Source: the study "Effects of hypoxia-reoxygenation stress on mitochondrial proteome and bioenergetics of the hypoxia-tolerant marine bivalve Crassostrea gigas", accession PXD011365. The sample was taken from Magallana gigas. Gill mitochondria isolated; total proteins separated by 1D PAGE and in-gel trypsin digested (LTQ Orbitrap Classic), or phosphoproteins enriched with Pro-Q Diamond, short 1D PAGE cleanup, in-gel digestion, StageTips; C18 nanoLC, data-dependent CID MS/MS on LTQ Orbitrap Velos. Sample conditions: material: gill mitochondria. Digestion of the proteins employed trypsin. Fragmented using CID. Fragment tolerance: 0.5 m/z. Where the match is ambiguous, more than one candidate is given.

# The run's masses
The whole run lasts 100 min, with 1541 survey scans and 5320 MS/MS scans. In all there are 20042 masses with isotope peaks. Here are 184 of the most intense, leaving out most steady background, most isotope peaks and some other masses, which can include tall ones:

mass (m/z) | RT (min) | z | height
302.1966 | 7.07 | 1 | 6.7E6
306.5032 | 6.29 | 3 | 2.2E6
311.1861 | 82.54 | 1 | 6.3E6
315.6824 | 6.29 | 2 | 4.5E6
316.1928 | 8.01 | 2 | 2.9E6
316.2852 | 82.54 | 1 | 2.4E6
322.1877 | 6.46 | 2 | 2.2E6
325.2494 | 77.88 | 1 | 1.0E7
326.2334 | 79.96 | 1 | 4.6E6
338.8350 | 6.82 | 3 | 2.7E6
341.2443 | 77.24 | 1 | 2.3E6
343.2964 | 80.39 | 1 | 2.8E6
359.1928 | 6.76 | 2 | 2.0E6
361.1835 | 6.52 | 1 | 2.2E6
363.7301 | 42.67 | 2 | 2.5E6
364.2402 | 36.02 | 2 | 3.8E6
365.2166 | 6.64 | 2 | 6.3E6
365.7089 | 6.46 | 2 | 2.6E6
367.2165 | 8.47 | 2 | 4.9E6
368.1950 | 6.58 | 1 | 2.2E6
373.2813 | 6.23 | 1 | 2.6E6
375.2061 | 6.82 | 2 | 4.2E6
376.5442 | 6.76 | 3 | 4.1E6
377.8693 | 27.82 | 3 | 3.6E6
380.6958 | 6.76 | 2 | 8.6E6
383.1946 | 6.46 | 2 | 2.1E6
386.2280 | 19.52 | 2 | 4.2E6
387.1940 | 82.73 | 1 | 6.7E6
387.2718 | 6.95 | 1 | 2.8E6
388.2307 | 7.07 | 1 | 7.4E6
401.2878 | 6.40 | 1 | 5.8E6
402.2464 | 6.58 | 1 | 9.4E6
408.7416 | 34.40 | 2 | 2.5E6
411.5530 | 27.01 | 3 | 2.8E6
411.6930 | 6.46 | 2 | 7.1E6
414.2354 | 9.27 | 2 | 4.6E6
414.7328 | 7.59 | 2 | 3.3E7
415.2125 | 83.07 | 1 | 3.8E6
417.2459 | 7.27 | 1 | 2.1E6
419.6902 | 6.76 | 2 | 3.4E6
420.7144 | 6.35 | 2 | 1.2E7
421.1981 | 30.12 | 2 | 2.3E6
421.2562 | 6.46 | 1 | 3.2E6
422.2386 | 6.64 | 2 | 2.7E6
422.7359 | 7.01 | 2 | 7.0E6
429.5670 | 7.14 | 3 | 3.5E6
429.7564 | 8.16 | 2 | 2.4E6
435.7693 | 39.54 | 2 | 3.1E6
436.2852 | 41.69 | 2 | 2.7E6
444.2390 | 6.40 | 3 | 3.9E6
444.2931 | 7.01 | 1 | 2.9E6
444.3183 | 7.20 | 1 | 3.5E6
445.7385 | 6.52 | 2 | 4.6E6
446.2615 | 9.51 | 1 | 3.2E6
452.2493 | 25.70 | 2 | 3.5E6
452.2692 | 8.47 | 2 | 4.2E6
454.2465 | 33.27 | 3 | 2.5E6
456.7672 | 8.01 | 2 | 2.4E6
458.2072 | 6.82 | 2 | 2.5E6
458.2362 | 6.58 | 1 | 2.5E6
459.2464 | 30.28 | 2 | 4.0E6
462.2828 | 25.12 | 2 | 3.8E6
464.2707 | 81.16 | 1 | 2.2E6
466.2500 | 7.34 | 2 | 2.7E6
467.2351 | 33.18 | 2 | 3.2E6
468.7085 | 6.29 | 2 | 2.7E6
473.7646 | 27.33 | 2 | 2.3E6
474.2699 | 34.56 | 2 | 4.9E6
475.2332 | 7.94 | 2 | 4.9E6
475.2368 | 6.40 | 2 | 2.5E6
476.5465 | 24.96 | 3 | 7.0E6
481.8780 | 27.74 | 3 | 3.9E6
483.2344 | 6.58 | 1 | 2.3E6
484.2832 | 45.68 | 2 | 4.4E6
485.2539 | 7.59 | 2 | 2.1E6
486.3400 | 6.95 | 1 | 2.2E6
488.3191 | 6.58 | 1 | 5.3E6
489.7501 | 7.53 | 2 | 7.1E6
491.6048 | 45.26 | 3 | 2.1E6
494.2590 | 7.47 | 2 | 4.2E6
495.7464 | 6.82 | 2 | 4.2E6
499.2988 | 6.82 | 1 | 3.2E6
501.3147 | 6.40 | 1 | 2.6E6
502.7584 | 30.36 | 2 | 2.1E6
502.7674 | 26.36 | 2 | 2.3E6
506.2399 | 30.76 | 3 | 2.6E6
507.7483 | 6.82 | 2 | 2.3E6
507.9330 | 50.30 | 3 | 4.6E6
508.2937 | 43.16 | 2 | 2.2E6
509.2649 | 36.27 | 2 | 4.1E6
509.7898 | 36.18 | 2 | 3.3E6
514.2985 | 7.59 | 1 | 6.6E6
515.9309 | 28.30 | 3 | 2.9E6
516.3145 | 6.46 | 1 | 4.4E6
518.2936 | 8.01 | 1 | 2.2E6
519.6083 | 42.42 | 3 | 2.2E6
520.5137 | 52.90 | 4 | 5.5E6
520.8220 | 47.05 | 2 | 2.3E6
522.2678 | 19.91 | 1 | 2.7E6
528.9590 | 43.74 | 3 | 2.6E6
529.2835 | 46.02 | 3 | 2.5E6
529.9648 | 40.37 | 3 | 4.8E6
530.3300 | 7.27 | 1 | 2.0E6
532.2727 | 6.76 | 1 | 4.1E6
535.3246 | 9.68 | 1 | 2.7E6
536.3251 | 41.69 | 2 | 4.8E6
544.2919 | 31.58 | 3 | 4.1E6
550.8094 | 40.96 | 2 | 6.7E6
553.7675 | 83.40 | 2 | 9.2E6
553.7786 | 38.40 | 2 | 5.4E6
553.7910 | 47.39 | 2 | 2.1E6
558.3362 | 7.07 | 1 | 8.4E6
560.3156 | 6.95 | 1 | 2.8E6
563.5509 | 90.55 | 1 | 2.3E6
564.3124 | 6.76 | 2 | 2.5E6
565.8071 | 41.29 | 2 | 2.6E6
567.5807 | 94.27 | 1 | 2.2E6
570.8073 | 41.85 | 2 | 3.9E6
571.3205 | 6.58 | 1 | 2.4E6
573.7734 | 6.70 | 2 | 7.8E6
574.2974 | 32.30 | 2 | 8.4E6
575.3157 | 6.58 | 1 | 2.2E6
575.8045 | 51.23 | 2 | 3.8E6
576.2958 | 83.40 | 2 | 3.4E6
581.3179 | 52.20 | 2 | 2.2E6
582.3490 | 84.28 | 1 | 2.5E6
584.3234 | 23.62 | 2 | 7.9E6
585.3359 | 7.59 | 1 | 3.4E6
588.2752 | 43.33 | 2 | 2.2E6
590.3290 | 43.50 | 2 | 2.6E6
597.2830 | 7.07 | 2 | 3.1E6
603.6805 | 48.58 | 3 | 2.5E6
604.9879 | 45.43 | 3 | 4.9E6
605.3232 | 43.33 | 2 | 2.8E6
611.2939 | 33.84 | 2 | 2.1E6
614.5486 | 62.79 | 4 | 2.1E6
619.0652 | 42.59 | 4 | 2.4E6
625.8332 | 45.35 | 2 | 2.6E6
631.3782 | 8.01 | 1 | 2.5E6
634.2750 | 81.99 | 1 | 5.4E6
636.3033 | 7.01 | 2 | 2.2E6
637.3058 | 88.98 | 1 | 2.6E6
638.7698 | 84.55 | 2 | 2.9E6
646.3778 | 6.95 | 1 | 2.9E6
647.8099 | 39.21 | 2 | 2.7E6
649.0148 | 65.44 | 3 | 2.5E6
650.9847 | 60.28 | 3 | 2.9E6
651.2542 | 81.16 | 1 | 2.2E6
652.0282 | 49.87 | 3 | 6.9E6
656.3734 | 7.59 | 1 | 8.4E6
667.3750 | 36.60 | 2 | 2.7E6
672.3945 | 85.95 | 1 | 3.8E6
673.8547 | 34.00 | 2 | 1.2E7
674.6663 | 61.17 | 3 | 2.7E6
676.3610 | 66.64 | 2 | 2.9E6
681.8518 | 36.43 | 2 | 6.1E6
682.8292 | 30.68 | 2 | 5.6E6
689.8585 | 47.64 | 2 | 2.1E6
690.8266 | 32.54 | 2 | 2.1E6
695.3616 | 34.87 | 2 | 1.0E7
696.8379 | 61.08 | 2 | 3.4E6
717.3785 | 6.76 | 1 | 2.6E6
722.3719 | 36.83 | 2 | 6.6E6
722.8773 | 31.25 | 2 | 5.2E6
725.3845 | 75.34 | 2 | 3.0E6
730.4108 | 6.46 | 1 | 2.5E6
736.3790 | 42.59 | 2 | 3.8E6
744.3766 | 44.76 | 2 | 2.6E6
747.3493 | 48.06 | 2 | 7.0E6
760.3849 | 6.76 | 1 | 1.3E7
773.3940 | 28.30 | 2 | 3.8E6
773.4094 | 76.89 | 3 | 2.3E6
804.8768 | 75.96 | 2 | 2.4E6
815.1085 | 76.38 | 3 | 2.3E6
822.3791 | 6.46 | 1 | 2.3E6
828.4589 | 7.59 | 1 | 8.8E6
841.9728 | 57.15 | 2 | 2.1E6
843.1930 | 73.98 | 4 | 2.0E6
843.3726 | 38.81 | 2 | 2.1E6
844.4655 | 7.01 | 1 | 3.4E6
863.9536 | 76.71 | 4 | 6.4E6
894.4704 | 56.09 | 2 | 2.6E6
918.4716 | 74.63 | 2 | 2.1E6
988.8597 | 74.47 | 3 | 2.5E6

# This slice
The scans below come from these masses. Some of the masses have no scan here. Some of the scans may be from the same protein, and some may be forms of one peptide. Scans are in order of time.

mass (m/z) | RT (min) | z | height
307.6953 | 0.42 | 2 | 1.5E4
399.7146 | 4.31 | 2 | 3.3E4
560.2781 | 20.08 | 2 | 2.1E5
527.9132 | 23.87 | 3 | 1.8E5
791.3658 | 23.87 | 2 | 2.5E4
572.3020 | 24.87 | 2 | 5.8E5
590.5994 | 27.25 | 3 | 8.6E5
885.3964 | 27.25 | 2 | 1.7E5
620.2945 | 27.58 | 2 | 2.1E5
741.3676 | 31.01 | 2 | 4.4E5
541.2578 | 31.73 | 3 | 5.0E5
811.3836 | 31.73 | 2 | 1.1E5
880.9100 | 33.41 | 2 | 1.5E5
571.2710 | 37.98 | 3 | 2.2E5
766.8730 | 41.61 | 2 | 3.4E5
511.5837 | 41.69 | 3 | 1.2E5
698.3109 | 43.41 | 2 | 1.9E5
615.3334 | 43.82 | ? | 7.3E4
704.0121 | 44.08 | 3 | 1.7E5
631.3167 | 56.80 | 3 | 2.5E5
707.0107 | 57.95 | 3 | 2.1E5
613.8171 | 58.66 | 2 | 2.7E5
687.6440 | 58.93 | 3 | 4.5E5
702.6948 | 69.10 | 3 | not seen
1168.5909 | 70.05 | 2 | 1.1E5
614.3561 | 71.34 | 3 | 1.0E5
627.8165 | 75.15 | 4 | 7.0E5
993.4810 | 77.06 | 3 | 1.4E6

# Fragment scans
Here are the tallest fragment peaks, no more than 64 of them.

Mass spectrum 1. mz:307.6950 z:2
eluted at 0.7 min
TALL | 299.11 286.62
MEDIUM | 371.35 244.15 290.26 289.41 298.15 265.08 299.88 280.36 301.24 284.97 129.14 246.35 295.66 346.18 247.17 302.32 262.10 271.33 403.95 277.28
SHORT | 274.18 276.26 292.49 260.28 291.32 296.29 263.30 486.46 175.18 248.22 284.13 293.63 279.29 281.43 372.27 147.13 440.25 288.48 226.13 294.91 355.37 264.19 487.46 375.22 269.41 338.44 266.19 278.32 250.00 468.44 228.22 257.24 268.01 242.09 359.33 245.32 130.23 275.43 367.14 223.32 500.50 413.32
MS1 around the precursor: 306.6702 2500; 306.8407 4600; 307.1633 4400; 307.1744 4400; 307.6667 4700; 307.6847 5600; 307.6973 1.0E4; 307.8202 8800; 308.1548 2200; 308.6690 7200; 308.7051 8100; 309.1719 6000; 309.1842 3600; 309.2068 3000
Likeliest peptide: no reliable match

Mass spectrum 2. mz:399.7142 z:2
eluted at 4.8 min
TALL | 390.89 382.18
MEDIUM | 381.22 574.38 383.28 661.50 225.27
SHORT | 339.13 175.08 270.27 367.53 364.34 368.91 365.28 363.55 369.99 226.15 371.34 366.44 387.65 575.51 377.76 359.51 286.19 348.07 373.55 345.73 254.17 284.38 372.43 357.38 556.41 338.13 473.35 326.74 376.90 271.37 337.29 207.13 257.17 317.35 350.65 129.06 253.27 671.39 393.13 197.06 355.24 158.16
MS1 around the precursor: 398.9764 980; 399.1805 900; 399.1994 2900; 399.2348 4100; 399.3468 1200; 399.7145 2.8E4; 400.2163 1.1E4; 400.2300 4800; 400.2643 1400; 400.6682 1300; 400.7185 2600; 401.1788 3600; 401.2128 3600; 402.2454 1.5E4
Likeliest peptide: HSTGVAAR (high)
Interpreted peaks:
parent-H2O++ 390.89
y_6 574.38
b_4 383.28
y_7 661.50
b_2 225.27
y_1 175.08
y_6 iso1 575.51

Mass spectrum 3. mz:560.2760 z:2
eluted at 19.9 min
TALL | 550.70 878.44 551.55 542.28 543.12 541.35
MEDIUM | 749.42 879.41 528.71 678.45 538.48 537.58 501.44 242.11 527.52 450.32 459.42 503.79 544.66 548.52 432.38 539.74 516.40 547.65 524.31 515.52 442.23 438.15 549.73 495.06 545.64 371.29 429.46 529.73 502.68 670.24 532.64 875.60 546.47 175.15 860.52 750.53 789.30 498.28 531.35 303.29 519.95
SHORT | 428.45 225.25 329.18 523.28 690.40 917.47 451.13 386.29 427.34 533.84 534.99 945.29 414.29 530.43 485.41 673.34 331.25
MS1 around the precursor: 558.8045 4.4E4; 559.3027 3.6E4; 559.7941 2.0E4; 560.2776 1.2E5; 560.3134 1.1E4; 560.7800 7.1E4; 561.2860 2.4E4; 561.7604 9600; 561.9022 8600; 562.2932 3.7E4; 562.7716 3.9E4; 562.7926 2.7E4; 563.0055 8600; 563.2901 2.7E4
Likeliest peptide: IQEALDM(ox)QR (high)
Interpreted peaks:
y_7 878.44
y_6 749.42
y_7 iso1 879.41
y_5 678.45
b_5-NH3 538.48
b_2 242.11
y_3 450.32
y_8++ 503.79
y_3-H2O 432.38
b_4 442.23
b_3 371.29
y_1 175.15
y_7-H2O 860.52
y_6 iso1 750.53
y_2 303.29
b_2-NH3 225.25
y_3 iso1 451.13
a_4 414.29

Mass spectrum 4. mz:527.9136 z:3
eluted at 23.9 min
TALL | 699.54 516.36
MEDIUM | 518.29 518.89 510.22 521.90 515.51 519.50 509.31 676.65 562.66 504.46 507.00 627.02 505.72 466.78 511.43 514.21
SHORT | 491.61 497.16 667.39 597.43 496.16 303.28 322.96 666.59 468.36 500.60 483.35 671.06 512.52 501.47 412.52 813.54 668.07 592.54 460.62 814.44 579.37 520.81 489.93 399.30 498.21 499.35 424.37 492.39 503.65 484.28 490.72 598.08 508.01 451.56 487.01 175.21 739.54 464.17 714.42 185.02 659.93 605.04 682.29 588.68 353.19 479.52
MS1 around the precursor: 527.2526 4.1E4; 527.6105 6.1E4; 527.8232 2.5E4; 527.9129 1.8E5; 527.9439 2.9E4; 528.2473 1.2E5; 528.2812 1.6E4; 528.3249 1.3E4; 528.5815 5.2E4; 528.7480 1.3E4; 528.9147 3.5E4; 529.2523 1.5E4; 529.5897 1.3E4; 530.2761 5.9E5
Likeliest peptide: ALGM(ox)EEYQEPDKR (high)
Interpreted peaks:
y_11++ 699.54
b_5 518.29
y_4 515.51
y_12+++ 504.46
y_11+++ 466.78
y_9++ 597.43
y_2 303.28
y_7++ 468.36
y_1 175.21

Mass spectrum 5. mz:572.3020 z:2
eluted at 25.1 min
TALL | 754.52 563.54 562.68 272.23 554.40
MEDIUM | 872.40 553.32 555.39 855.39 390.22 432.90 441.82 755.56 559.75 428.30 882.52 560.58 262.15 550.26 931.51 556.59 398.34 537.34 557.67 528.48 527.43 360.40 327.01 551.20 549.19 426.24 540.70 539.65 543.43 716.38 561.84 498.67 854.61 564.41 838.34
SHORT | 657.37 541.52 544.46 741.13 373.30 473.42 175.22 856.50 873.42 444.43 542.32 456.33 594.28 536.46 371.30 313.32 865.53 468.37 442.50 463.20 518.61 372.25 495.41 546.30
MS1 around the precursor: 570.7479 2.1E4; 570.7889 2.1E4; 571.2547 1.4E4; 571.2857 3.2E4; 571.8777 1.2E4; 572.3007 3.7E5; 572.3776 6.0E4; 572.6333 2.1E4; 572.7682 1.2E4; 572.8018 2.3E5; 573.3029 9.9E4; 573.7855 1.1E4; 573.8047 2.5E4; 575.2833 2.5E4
Likeliest peptide: FNQPTQGVPR (high)
Interpreted peaks:
y_7 754.52
parent-H2O++ 563.54
y_2 272.23
b_8 872.40
b_8-NH3 855.39
b_3 390.22
y_8-H2O++ 432.90
y_8++ 441.82
y_7 iso1 755.56
y_4 428.30
y_8 882.52
b_2 262.15
b_6 716.38
y_6 657.37
b_3-NH3 373.30
y_1 175.22
b_8-NH3 iso1 856.50
b_8 iso1 873.42
y_3 371.30
y_8-NH3 865.53

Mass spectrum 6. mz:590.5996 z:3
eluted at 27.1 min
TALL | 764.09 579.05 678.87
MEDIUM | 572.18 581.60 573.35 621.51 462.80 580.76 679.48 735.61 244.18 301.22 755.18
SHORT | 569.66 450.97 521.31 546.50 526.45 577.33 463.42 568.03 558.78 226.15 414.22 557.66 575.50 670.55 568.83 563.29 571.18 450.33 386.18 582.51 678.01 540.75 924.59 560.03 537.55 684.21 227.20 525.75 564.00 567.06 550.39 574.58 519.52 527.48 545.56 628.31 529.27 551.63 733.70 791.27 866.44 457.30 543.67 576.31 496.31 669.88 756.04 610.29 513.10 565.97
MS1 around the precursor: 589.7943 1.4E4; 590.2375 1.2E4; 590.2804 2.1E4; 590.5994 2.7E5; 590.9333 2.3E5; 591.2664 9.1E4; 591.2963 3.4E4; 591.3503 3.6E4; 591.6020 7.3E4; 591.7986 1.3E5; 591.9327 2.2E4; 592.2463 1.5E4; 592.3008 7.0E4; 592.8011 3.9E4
Likeliest peptide: DQGLDVTKDNM(diox)AM(ox)QR (fairly high)
Interpreted peaks:
y_13++ 764.09
y_11++ 678.87
y_9++ 572.18
y_10++ 621.51
y_12++ 735.61
b_2 244.18
b_3 301.22
b_4 414.22
y_3 450.33

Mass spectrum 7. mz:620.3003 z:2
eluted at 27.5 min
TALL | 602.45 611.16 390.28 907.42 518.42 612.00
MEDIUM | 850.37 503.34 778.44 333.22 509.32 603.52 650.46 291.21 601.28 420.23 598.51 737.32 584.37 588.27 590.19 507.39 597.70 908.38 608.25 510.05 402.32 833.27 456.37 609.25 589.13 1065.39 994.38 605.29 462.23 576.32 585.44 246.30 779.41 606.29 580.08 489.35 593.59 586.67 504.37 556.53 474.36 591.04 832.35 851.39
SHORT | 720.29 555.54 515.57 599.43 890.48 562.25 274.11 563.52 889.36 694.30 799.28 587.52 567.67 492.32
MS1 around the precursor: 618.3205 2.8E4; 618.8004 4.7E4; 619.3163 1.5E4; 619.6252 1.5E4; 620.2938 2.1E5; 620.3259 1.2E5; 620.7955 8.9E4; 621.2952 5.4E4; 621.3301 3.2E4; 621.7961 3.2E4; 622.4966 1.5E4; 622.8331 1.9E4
Likeliest peptide: GFQEQM(ox)IGSAR (fairly high)
Interpreted peaks:
parent-H2O++ 611.16
y_4 390.28
y_8 907.42
y_9++ 518.42
b_7 850.37
y_5 503.34
y_7 778.44
y_3 or b_3 333.22
y_9-H2O++ 509.32
y_6 650.46
b_6 737.32
b_5 590.19
y_8 iso1 908.38
b_10 1065.39
b_9 994.38
b_4 462.23
y_2 246.30
y_7 iso1 779.41
y_5 iso1 504.37
b_5 iso1 591.04
b_7-H2O 832.35
b_7 iso1 851.39
b_6-NH3 720.29
a_5 562.25

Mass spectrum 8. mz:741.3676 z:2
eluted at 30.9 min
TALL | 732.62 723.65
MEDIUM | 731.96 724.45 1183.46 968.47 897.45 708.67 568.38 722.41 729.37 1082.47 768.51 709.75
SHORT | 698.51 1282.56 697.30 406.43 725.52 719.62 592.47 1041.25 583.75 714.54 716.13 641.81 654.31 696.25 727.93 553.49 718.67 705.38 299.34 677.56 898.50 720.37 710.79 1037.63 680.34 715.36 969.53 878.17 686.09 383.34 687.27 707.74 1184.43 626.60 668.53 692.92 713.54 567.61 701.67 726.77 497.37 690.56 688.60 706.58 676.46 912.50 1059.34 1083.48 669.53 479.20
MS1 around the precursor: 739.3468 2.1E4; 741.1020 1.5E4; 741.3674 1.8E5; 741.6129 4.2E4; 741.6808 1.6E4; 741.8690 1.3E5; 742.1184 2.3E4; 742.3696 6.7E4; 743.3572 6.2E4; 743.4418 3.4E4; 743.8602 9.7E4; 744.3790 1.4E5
Likeliest peptide: QAVTNAENTFSATK (high)
Interpreted peaks:
parent-H2O++ 732.62
y_11 1183.46
y_9 968.47
y_8 897.45
b_6-NH3 568.38
y_10 1082.47
y_7 768.51
y_12 1282.56
b_7-NH3 697.30
y_4 406.43
y_11++ 592.47
b_7 714.54
y_6 654.31
b_7-H2O 696.25
y_5 553.49
b_3 299.34
y_8 iso1 898.50
y_9 iso1 969.53
b_4-NH3 383.34
y_11 iso1 1184.43
y_10 iso1 1083.48

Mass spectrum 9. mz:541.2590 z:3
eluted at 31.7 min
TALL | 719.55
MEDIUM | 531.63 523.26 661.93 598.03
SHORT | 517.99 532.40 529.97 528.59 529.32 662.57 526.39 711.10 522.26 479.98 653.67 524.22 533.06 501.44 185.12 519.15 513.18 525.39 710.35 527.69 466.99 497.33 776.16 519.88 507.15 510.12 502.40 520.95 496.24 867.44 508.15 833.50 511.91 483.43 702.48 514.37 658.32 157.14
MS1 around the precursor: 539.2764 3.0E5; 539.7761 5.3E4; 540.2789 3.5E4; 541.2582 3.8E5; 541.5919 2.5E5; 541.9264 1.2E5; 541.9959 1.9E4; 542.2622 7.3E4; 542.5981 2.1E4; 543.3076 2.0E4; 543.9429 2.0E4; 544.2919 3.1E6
Likeliest peptide: ALDQDFTEENRQR (high)
Interpreted peaks:
y_11++ 719.55
y_8-H2O++ or y_8-NH3++ 531.63
y_10++ 661.93
y_9++ 598.03
y_11+++ 479.98

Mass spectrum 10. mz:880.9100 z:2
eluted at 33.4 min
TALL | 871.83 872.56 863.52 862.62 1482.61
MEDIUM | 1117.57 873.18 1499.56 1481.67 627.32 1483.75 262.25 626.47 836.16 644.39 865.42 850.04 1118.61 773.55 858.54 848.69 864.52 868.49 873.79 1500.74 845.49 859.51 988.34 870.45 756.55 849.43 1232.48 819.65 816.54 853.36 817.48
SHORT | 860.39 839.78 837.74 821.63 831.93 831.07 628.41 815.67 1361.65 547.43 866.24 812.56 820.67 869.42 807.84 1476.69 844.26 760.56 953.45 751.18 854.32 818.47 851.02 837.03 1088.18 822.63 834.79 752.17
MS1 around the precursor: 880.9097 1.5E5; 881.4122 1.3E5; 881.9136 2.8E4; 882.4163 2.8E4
Likeliest peptide: QRDEDEDINVAVDSR (high)
Interpreted peaks:
parent-H2O++ 871.83
b_13-NH3 1482.61
y_10 1117.57
b_13 1499.56
b_13-H2O 1481.67
b_5-NH3 627.32
b_13-NH3 iso1 1483.75
y_2 262.25
b_5-H2O 626.47
b_5 644.39
y_10 iso1 1118.61
b_6 773.55
b_13 iso1 1500.74
b_7-H2O 870.45
b_6-NH3 756.55
y_12 1361.65
y_5 547.43
y_13 1476.69
y_7 760.56

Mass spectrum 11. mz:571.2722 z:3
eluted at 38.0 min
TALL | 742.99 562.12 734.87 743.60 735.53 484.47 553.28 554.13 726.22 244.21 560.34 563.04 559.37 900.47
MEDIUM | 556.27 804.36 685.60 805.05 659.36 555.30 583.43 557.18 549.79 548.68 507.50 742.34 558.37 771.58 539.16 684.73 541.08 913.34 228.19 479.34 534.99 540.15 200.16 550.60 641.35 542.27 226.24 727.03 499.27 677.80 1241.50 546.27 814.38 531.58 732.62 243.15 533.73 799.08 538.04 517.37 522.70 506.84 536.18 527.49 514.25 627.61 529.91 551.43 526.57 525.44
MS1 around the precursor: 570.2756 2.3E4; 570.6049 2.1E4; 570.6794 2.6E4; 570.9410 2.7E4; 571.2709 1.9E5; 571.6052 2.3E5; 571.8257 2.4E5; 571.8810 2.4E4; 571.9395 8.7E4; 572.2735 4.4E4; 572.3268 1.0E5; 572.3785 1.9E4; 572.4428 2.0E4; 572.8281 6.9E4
Likeliest peptide: NLDNVVEGEM(ox)HVDPK (high)
Interpreted peaks:
y_13++ 742.99
b_13++ 734.87
y_2 244.21
b_10++ 559.37
b_5 556.27
y_12++ 685.60
y_6 742.34
b_5-NH3 539.16
b_2 228.19
a_2 200.16
y_2-H2O 226.24
b_12++ 677.80

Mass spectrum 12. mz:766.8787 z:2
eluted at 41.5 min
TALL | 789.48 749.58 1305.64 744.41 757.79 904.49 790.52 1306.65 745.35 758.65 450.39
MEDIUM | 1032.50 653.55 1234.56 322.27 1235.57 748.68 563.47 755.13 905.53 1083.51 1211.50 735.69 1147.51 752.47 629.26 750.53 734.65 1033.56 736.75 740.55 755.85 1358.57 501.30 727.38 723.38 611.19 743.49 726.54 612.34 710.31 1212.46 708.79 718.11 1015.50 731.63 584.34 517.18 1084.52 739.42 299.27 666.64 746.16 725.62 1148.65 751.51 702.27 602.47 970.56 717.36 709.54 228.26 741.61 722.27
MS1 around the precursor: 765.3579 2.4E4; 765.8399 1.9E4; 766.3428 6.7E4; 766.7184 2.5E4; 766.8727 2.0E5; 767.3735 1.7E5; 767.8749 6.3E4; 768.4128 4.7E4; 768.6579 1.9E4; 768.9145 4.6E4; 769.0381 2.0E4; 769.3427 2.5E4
Likeliest peptide: VQASDQDPELQFR (fairly high)
Interpreted peaks:
y_6 789.48
y_11 1305.64
b_7 744.41
parent-H2O++ 757.79
y_7 904.49
y_6 iso1 790.52
y_11 iso1 1306.65
b_7 iso1 745.35
y_3 450.39
y_8 1032.50
y_11++ 653.55
y_10 1234.56
y_2 322.27
y_10 iso1 1235.57
y_4 563.47
y_7 iso1 905.53
b_10 1083.51
b_11 1211.50
y_9 1147.51
b_6 629.26
y_8 iso1 1033.56
b_12 1358.57
b_5 501.30
b_7-NH3 727.38
b_11 iso1 1212.46
y_8-NH3 1015.50
b_10 iso1 1084.52
b_3 299.27
y_9 iso1 1148.65
b_9 970.56
y_12++ 717.36
b_2 228.26

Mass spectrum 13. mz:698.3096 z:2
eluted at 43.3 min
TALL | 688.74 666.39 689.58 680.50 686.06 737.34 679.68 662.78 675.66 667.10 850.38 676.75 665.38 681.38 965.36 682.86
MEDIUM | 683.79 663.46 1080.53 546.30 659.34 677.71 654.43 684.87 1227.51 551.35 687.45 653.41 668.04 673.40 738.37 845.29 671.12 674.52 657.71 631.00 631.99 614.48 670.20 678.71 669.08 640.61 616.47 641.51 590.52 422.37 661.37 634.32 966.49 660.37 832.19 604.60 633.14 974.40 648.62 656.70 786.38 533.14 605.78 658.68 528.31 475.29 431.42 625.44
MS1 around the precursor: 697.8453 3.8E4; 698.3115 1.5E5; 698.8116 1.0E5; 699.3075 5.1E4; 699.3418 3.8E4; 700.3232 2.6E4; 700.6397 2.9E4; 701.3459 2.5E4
Likeliest peptide: APFDDLGEEM(ox)QK (high)
Interpreted peaks:
y_5 680.50
y_6 737.34
y_11++ 662.78
y_7 850.38
y_5 iso1 681.38
y_8 965.36
y_9 1080.53
b_5 546.30
b_6 659.34
y_10 1227.51
y_4 551.35
y_6 iso1 738.37
y_10++ 614.48
y_3 422.37
y_8 iso1 966.49
b_6 iso1 660.37
b_9 974.40
b_5-H2O 528.31

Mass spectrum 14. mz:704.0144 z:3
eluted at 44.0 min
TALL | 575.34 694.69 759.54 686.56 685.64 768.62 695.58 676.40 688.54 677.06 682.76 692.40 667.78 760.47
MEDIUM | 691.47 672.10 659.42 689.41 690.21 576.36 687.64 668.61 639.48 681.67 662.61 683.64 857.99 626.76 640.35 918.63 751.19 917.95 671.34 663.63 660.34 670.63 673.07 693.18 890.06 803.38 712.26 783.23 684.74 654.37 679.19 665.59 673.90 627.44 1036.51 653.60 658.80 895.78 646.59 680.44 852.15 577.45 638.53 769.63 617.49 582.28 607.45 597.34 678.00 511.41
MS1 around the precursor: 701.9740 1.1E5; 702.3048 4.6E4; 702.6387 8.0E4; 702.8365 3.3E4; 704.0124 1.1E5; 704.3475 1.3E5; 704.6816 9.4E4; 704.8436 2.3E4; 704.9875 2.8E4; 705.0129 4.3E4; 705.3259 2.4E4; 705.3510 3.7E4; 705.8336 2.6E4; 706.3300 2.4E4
Likeliest peptide: M(ox)QGNVSHPDVGNVALPGVM(ox)R (fairly high)
Interpreted peaks:
y_5 575.34
y_7 759.54
b_15++ 768.62
b_13++ 676.40
y_6 688.54
y_7 iso1 760.47
y_6 iso1 689.41
y_5 iso1 576.36
b_12++ 626.76
y_18++ 917.95
y_13++ or y_6-NH3 671.34
b_14++ 712.26
y_15++ 783.23

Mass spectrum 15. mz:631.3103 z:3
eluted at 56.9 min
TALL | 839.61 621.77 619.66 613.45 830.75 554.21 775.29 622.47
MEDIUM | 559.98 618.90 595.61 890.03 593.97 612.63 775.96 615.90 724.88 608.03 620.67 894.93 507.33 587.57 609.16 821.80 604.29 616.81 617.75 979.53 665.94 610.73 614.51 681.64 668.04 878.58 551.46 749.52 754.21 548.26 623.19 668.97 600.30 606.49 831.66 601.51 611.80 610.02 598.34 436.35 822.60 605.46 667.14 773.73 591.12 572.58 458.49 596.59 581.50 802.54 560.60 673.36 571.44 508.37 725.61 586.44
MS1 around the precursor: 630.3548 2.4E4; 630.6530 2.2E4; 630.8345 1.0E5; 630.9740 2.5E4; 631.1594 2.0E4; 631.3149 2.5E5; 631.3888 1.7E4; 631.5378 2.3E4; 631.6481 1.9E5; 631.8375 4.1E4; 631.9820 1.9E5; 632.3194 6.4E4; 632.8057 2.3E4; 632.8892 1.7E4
Likeliest peptide: ITQTSM(ox)LGELDDHFLR (fairly high)
Interpreted peaks:
y_14++ 839.61
y_4-H2O or y_14-H2O+++ 554.21
y_13++ 775.29
y_15++ 890.03
y_12++ 724.88
y_10++ 608.03
y_11++ 681.64
y_9++ 551.46
y_7++ 458.49
y_6 802.54

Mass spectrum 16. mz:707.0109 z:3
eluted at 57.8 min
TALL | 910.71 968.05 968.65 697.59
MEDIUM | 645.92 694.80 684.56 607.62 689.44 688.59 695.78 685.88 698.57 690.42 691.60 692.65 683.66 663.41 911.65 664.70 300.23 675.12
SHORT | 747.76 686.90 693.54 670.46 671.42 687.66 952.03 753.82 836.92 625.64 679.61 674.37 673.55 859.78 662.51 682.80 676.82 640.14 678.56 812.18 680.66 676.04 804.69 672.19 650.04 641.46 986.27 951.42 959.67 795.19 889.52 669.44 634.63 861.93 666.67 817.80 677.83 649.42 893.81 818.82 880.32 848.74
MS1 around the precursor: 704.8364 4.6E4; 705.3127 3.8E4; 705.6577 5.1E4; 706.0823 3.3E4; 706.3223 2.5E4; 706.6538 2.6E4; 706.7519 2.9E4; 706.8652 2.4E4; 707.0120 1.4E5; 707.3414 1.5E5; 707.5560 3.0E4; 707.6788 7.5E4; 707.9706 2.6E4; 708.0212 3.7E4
Likeliest peptide: ALDPDLDEIEKVM(ox)ETQEK (high)
Interpreted peaks:
y_15++ 910.71
y_16++ 968.05
y_16+++ 645.92
y_15+++ 607.62
b_3 300.23
y_14++ 861.93
y_7 880.32

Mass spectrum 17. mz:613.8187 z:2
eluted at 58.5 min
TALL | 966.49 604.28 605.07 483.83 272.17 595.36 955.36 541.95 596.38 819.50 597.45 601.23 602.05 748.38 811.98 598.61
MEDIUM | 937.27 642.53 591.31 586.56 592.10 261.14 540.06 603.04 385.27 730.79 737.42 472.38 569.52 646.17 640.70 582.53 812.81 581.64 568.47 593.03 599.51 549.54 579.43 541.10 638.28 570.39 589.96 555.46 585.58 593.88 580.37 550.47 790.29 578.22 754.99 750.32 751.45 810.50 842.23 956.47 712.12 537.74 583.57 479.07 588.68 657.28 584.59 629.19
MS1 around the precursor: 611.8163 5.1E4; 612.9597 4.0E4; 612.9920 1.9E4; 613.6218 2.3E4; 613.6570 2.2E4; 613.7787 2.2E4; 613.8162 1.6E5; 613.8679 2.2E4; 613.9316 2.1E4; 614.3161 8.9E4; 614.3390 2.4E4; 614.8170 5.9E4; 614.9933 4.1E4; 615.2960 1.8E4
Likeliest peptide: FIFAEM(ox)SLPR (low); alternatively FLFAEM(ox)SLPR (low)
These differ only by I and L, which have the same mass.
Interpreted peaks, taking the likeliest candidate:
y_8 966.49
y_8++ 483.83
y_2 272.17
b_8 955.36
y_7 819.50
y_6 748.38
b_2 261.14
y_3 385.27
b_6-H2O 737.42
y_4 472.38
b_8 iso1 956.47

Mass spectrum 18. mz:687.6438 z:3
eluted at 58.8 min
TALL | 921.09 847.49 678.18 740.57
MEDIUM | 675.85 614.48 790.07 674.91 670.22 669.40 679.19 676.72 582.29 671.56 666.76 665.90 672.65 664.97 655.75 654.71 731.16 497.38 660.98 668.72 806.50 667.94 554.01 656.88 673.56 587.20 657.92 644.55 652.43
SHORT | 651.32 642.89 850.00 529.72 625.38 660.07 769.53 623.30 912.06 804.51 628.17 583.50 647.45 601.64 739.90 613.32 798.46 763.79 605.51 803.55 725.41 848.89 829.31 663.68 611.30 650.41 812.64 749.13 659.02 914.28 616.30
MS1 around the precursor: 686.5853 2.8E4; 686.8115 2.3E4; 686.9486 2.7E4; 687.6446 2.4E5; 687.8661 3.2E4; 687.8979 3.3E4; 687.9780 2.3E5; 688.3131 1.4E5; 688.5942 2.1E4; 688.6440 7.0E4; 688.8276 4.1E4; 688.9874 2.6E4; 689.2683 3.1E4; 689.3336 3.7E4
Likeliest peptide: GYFDVEDEIDEM(ox)KVEAR (high)
Interpreted peaks:
y_15++ 921.09
y_14++ 847.49
y_12++ 740.57
y_11++ 675.85
y_15+++ 614.48
y_13++ 790.07
b_5 582.29
y_11-H2O++ 666.76

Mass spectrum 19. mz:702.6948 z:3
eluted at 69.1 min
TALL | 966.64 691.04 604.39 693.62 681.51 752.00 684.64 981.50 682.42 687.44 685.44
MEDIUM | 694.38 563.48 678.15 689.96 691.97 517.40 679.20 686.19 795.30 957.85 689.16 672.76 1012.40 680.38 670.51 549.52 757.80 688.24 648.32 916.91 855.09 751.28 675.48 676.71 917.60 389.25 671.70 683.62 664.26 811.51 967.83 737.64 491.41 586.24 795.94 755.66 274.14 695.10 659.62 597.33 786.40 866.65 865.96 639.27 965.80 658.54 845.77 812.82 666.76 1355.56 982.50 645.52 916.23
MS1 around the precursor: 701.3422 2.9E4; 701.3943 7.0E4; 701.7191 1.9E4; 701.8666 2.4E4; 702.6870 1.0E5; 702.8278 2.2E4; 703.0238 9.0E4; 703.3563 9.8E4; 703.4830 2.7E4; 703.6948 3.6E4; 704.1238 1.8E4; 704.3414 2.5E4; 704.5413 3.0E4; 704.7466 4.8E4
Likeliest peptide: VGAAVAQITSNIDDFSQDVR (fairly high)
Interpreted peaks:
b_19++ 966.64
y_5 604.39
b_15++ 752.00
y_8 981.50
b_12++ 563.48
y_4 517.40
y_11++ 648.32
b_18++ 916.91
y_15++ 855.09
y_6 751.28
y_3 389.25
b_9 811.51
y_8++ 491.41
y_13++ 755.66
y_2 274.14
b_7 597.33
y_7 866.65
b_14 1355.56
y_8 iso1 982.50

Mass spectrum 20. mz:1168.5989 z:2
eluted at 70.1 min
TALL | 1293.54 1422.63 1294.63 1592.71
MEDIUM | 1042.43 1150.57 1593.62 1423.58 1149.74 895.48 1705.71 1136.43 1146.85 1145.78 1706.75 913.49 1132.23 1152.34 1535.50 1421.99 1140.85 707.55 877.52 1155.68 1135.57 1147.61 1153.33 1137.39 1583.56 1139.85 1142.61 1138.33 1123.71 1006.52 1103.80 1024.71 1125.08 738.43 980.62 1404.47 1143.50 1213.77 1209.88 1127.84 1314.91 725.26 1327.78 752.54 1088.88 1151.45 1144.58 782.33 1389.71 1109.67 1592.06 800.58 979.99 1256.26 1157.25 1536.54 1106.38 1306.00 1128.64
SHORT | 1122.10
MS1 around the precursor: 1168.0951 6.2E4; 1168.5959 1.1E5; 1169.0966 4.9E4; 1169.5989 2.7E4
Likeliest peptide: STSLQILGLEPSEEISM(ox)ETVR via the M+1 peak (fairly high)
Interpreted peaks:
y_11 1293.54
y_12 1422.63
y_11 iso1 1294.63
y_14 1592.71
b_10 1042.43
y_14 iso1 1593.62
y_12 iso1 1423.58
b_9-H2O 895.48
y_15 1705.71
y_15 iso1 1706.75
b_9 913.49
y_6 738.43
y_8 980.62
b_7-H2O 725.26
b_8-H2O 782.33
b_8 800.58

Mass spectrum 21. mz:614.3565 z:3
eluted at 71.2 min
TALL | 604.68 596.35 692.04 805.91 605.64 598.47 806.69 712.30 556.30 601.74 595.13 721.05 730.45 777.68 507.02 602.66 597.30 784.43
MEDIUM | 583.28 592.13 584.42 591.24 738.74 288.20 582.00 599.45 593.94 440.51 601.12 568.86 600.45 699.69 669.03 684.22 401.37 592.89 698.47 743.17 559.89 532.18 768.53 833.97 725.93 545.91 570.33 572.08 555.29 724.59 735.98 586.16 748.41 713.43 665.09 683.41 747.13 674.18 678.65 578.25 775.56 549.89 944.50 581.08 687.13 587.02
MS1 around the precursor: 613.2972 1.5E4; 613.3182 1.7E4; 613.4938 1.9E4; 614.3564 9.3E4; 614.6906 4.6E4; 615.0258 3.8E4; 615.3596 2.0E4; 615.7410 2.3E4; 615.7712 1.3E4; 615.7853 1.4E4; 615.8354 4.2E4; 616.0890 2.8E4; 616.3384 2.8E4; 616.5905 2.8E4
Likeliest peptide: TLREQGVLDVDTLLLR (high)
Interpreted peaks:
b_10++ 556.30
b_13++ 721.05
y_6 730.45
b_14++ 777.68
b_9++ 507.02
b_7 784.43
y_2 288.20
y_3 401.37
b_15++ 833.97
y_13++ 735.98
y_8 944.50

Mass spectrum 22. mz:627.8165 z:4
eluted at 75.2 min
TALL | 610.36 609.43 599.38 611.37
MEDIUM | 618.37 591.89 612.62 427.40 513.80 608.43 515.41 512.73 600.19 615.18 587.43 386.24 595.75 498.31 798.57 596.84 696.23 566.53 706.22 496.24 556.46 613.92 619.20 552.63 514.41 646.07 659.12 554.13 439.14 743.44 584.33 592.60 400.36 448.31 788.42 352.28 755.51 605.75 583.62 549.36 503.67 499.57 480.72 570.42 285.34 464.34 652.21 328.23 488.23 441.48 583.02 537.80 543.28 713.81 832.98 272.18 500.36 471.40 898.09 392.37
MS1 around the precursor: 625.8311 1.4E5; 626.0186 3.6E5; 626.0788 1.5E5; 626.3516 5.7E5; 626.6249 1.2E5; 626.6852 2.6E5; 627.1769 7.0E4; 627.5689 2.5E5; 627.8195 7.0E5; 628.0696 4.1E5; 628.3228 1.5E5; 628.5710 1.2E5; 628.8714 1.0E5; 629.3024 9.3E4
Likeliest peptide: no confident match

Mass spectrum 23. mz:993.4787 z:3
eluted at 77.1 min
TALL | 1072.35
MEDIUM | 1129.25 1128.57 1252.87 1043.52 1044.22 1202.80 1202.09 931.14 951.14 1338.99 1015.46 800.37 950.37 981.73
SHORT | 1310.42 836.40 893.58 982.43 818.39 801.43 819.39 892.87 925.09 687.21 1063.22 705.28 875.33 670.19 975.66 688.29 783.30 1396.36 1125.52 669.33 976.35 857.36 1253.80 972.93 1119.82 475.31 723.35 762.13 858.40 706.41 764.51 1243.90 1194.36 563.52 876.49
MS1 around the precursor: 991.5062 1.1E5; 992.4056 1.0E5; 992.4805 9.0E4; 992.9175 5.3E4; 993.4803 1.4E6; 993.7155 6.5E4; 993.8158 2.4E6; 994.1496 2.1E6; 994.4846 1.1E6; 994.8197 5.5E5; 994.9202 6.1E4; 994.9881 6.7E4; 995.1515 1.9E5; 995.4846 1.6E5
Likeliest peptide: STNGDTFLGGEDFDNALVTFLANEFKR (high)
Interpreted peaks:
y_19++ 1072.35
y_20++ 1128.57
y_22++ 1252.87
y_18++ 1043.52
y_21++ 1202.09
y_25+++ 931.14
y_23++ 1310.42
b_8 836.40
b_8-H2O 818.39
y_19-H2O++ 1063.22
b_9-H2O 875.33
b_9-H2O iso1 876.49

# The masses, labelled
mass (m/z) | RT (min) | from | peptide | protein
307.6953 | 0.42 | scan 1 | unknown | -
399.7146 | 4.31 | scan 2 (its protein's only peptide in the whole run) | HSTGVAAR | ATPase family AAA domain-containing protein 3 (K1QPX1) (rests on one peptide)
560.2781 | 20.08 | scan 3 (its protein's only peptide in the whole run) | IQEALDM(ox)QR | MICOS complex subunit MIC60 (A0A8W8IMY3) (rests on one peptide)
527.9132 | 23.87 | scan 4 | ALGM(ox)EEYQEPDKR | Armadillo repeat-containing protein 4 (K1PQZ3)
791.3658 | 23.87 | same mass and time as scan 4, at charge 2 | ALGM(ox)EEYQEPDKR | Armadillo repeat-containing protein 4 (K1PQZ3)
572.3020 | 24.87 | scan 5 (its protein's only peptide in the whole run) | FNQPTQGVPR | Nicastrin (A0A8W8LG29) (rests on one peptide)
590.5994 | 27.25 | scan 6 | DQGLDVTKDNM(diox)AM(ox)QR | Stress-70 protein, mitochondrial (K1P9D0)
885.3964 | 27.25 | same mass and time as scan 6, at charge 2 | DQGLDVTKDNM(diox)AM(ox)QR | Stress-70 protein, mitochondrial (K1P9D0)
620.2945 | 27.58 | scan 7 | GFQEQM(ox)IGSAR | Talin-1 (A0A8W8NQ89)
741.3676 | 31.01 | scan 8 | QAVTNAENTFSATK | Stress-70 protein, mitochondrial (K1P9D0)
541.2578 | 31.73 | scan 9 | ALDQDFTEENRQR | Talin-1 (A0A8W8NQ89)
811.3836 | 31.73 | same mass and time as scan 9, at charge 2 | ALDQDFTEENRQR | Talin-1 (A0A8W8NQ89)
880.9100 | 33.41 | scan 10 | QRDEDEDINVAVDSR | Talin-1 (A0A8W8NQ89)
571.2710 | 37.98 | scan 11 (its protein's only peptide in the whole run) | NLDNVVEGEM(ox)HVDPK | Vigilin (K1PPP8) (rests on one peptide)
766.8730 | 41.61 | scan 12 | VQASDQDPELQFR | a variant or close relative of Cadherin domain-containing protein (A0A8W8I323)
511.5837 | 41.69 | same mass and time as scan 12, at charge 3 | VQASDQDPELQFR | a variant or close relative of Cadherin domain-containing protein (A0A8W8I323)
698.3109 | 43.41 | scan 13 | APFDDLGEEM(ox)QK | Solute carrier family 2, facilitated glucose transporter member 1 (K1QTP5)
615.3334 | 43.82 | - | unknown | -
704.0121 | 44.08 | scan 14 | M(ox)QGNVSHPDVGNVALPGVM(ox)R | Talin-1 (A0A8W8NQ89)
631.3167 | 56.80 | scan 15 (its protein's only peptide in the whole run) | ITQTSM(ox)LGELDDHFLR | ER membrane protein complex subunit 1 (K1RUM2) (rests on one peptide)
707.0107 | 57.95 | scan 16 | ALDPDLDEIEKVM(ox)ETQEK | Ion transport domain-containing protein (A0A8W8JLH0)
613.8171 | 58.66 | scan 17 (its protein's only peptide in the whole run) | FIFAEM(ox)SLPR (I or L uncertain) | Metalloendopeptidase (K1PLE9) (rests on one peptide)
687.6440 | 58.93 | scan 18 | GYFDVEDEIDEM(ox)KVEAR | Solute carrier family 2, facilitated glucose transporter member 1 (K1QTP5)
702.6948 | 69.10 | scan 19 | VGAAVAQITSNIDDFSQDVR | Talin-1 (A0A8W8NQ89)
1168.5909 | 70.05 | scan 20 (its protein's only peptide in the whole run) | STSLQILGLEPSEEISM(ox)ETVR via the M+1 peak | ER membrane protein complex subunit 1 (K1RUM2) (rests on one peptide)
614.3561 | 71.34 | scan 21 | TLREQGVLDVDTLLLR | Talin-1 (A0A8W8NQ89)
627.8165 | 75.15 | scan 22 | unknown | -
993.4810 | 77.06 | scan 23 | STNGDTFLGGEDFDNALVTFLANEFKR | Stress-70 protein, mitochondrial (K1P9D0)

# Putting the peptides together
- Scans 6, 8 and 23: 3 peptides of Stress-70 protein, mitochondrial (CGI_10016162, K1P9D0, Magallana gigas). These scans cover residues 124-137 and 282-323 of its 703 residues.
- Scans 7, 9, 10, 14, 19 and 21: 6 peptides of Talin-1 (A0A8W8NQ89, Magallana gigas). These scans cover residues 157-172, 414-433, 559-578, 1531-1543, 1683-1693 and 2473-2487 of its 2537 residues.
- Scans 13 and 18: 2 peptides of Solute carrier family 2, facilitated glucose transporter member 1 (CGI_10027842, K1QTP5, Magallana gigas). These scans cover residues 315-331 and 565-576 of its 579 residues.
- Scans 15 and 20: 2 peptides of ER membrane protein complex subunit 1 (CGI_10002987, K1RUM2, Magallana gigas). These scans cover residues 261-281 and 607-622 of its 983 residues.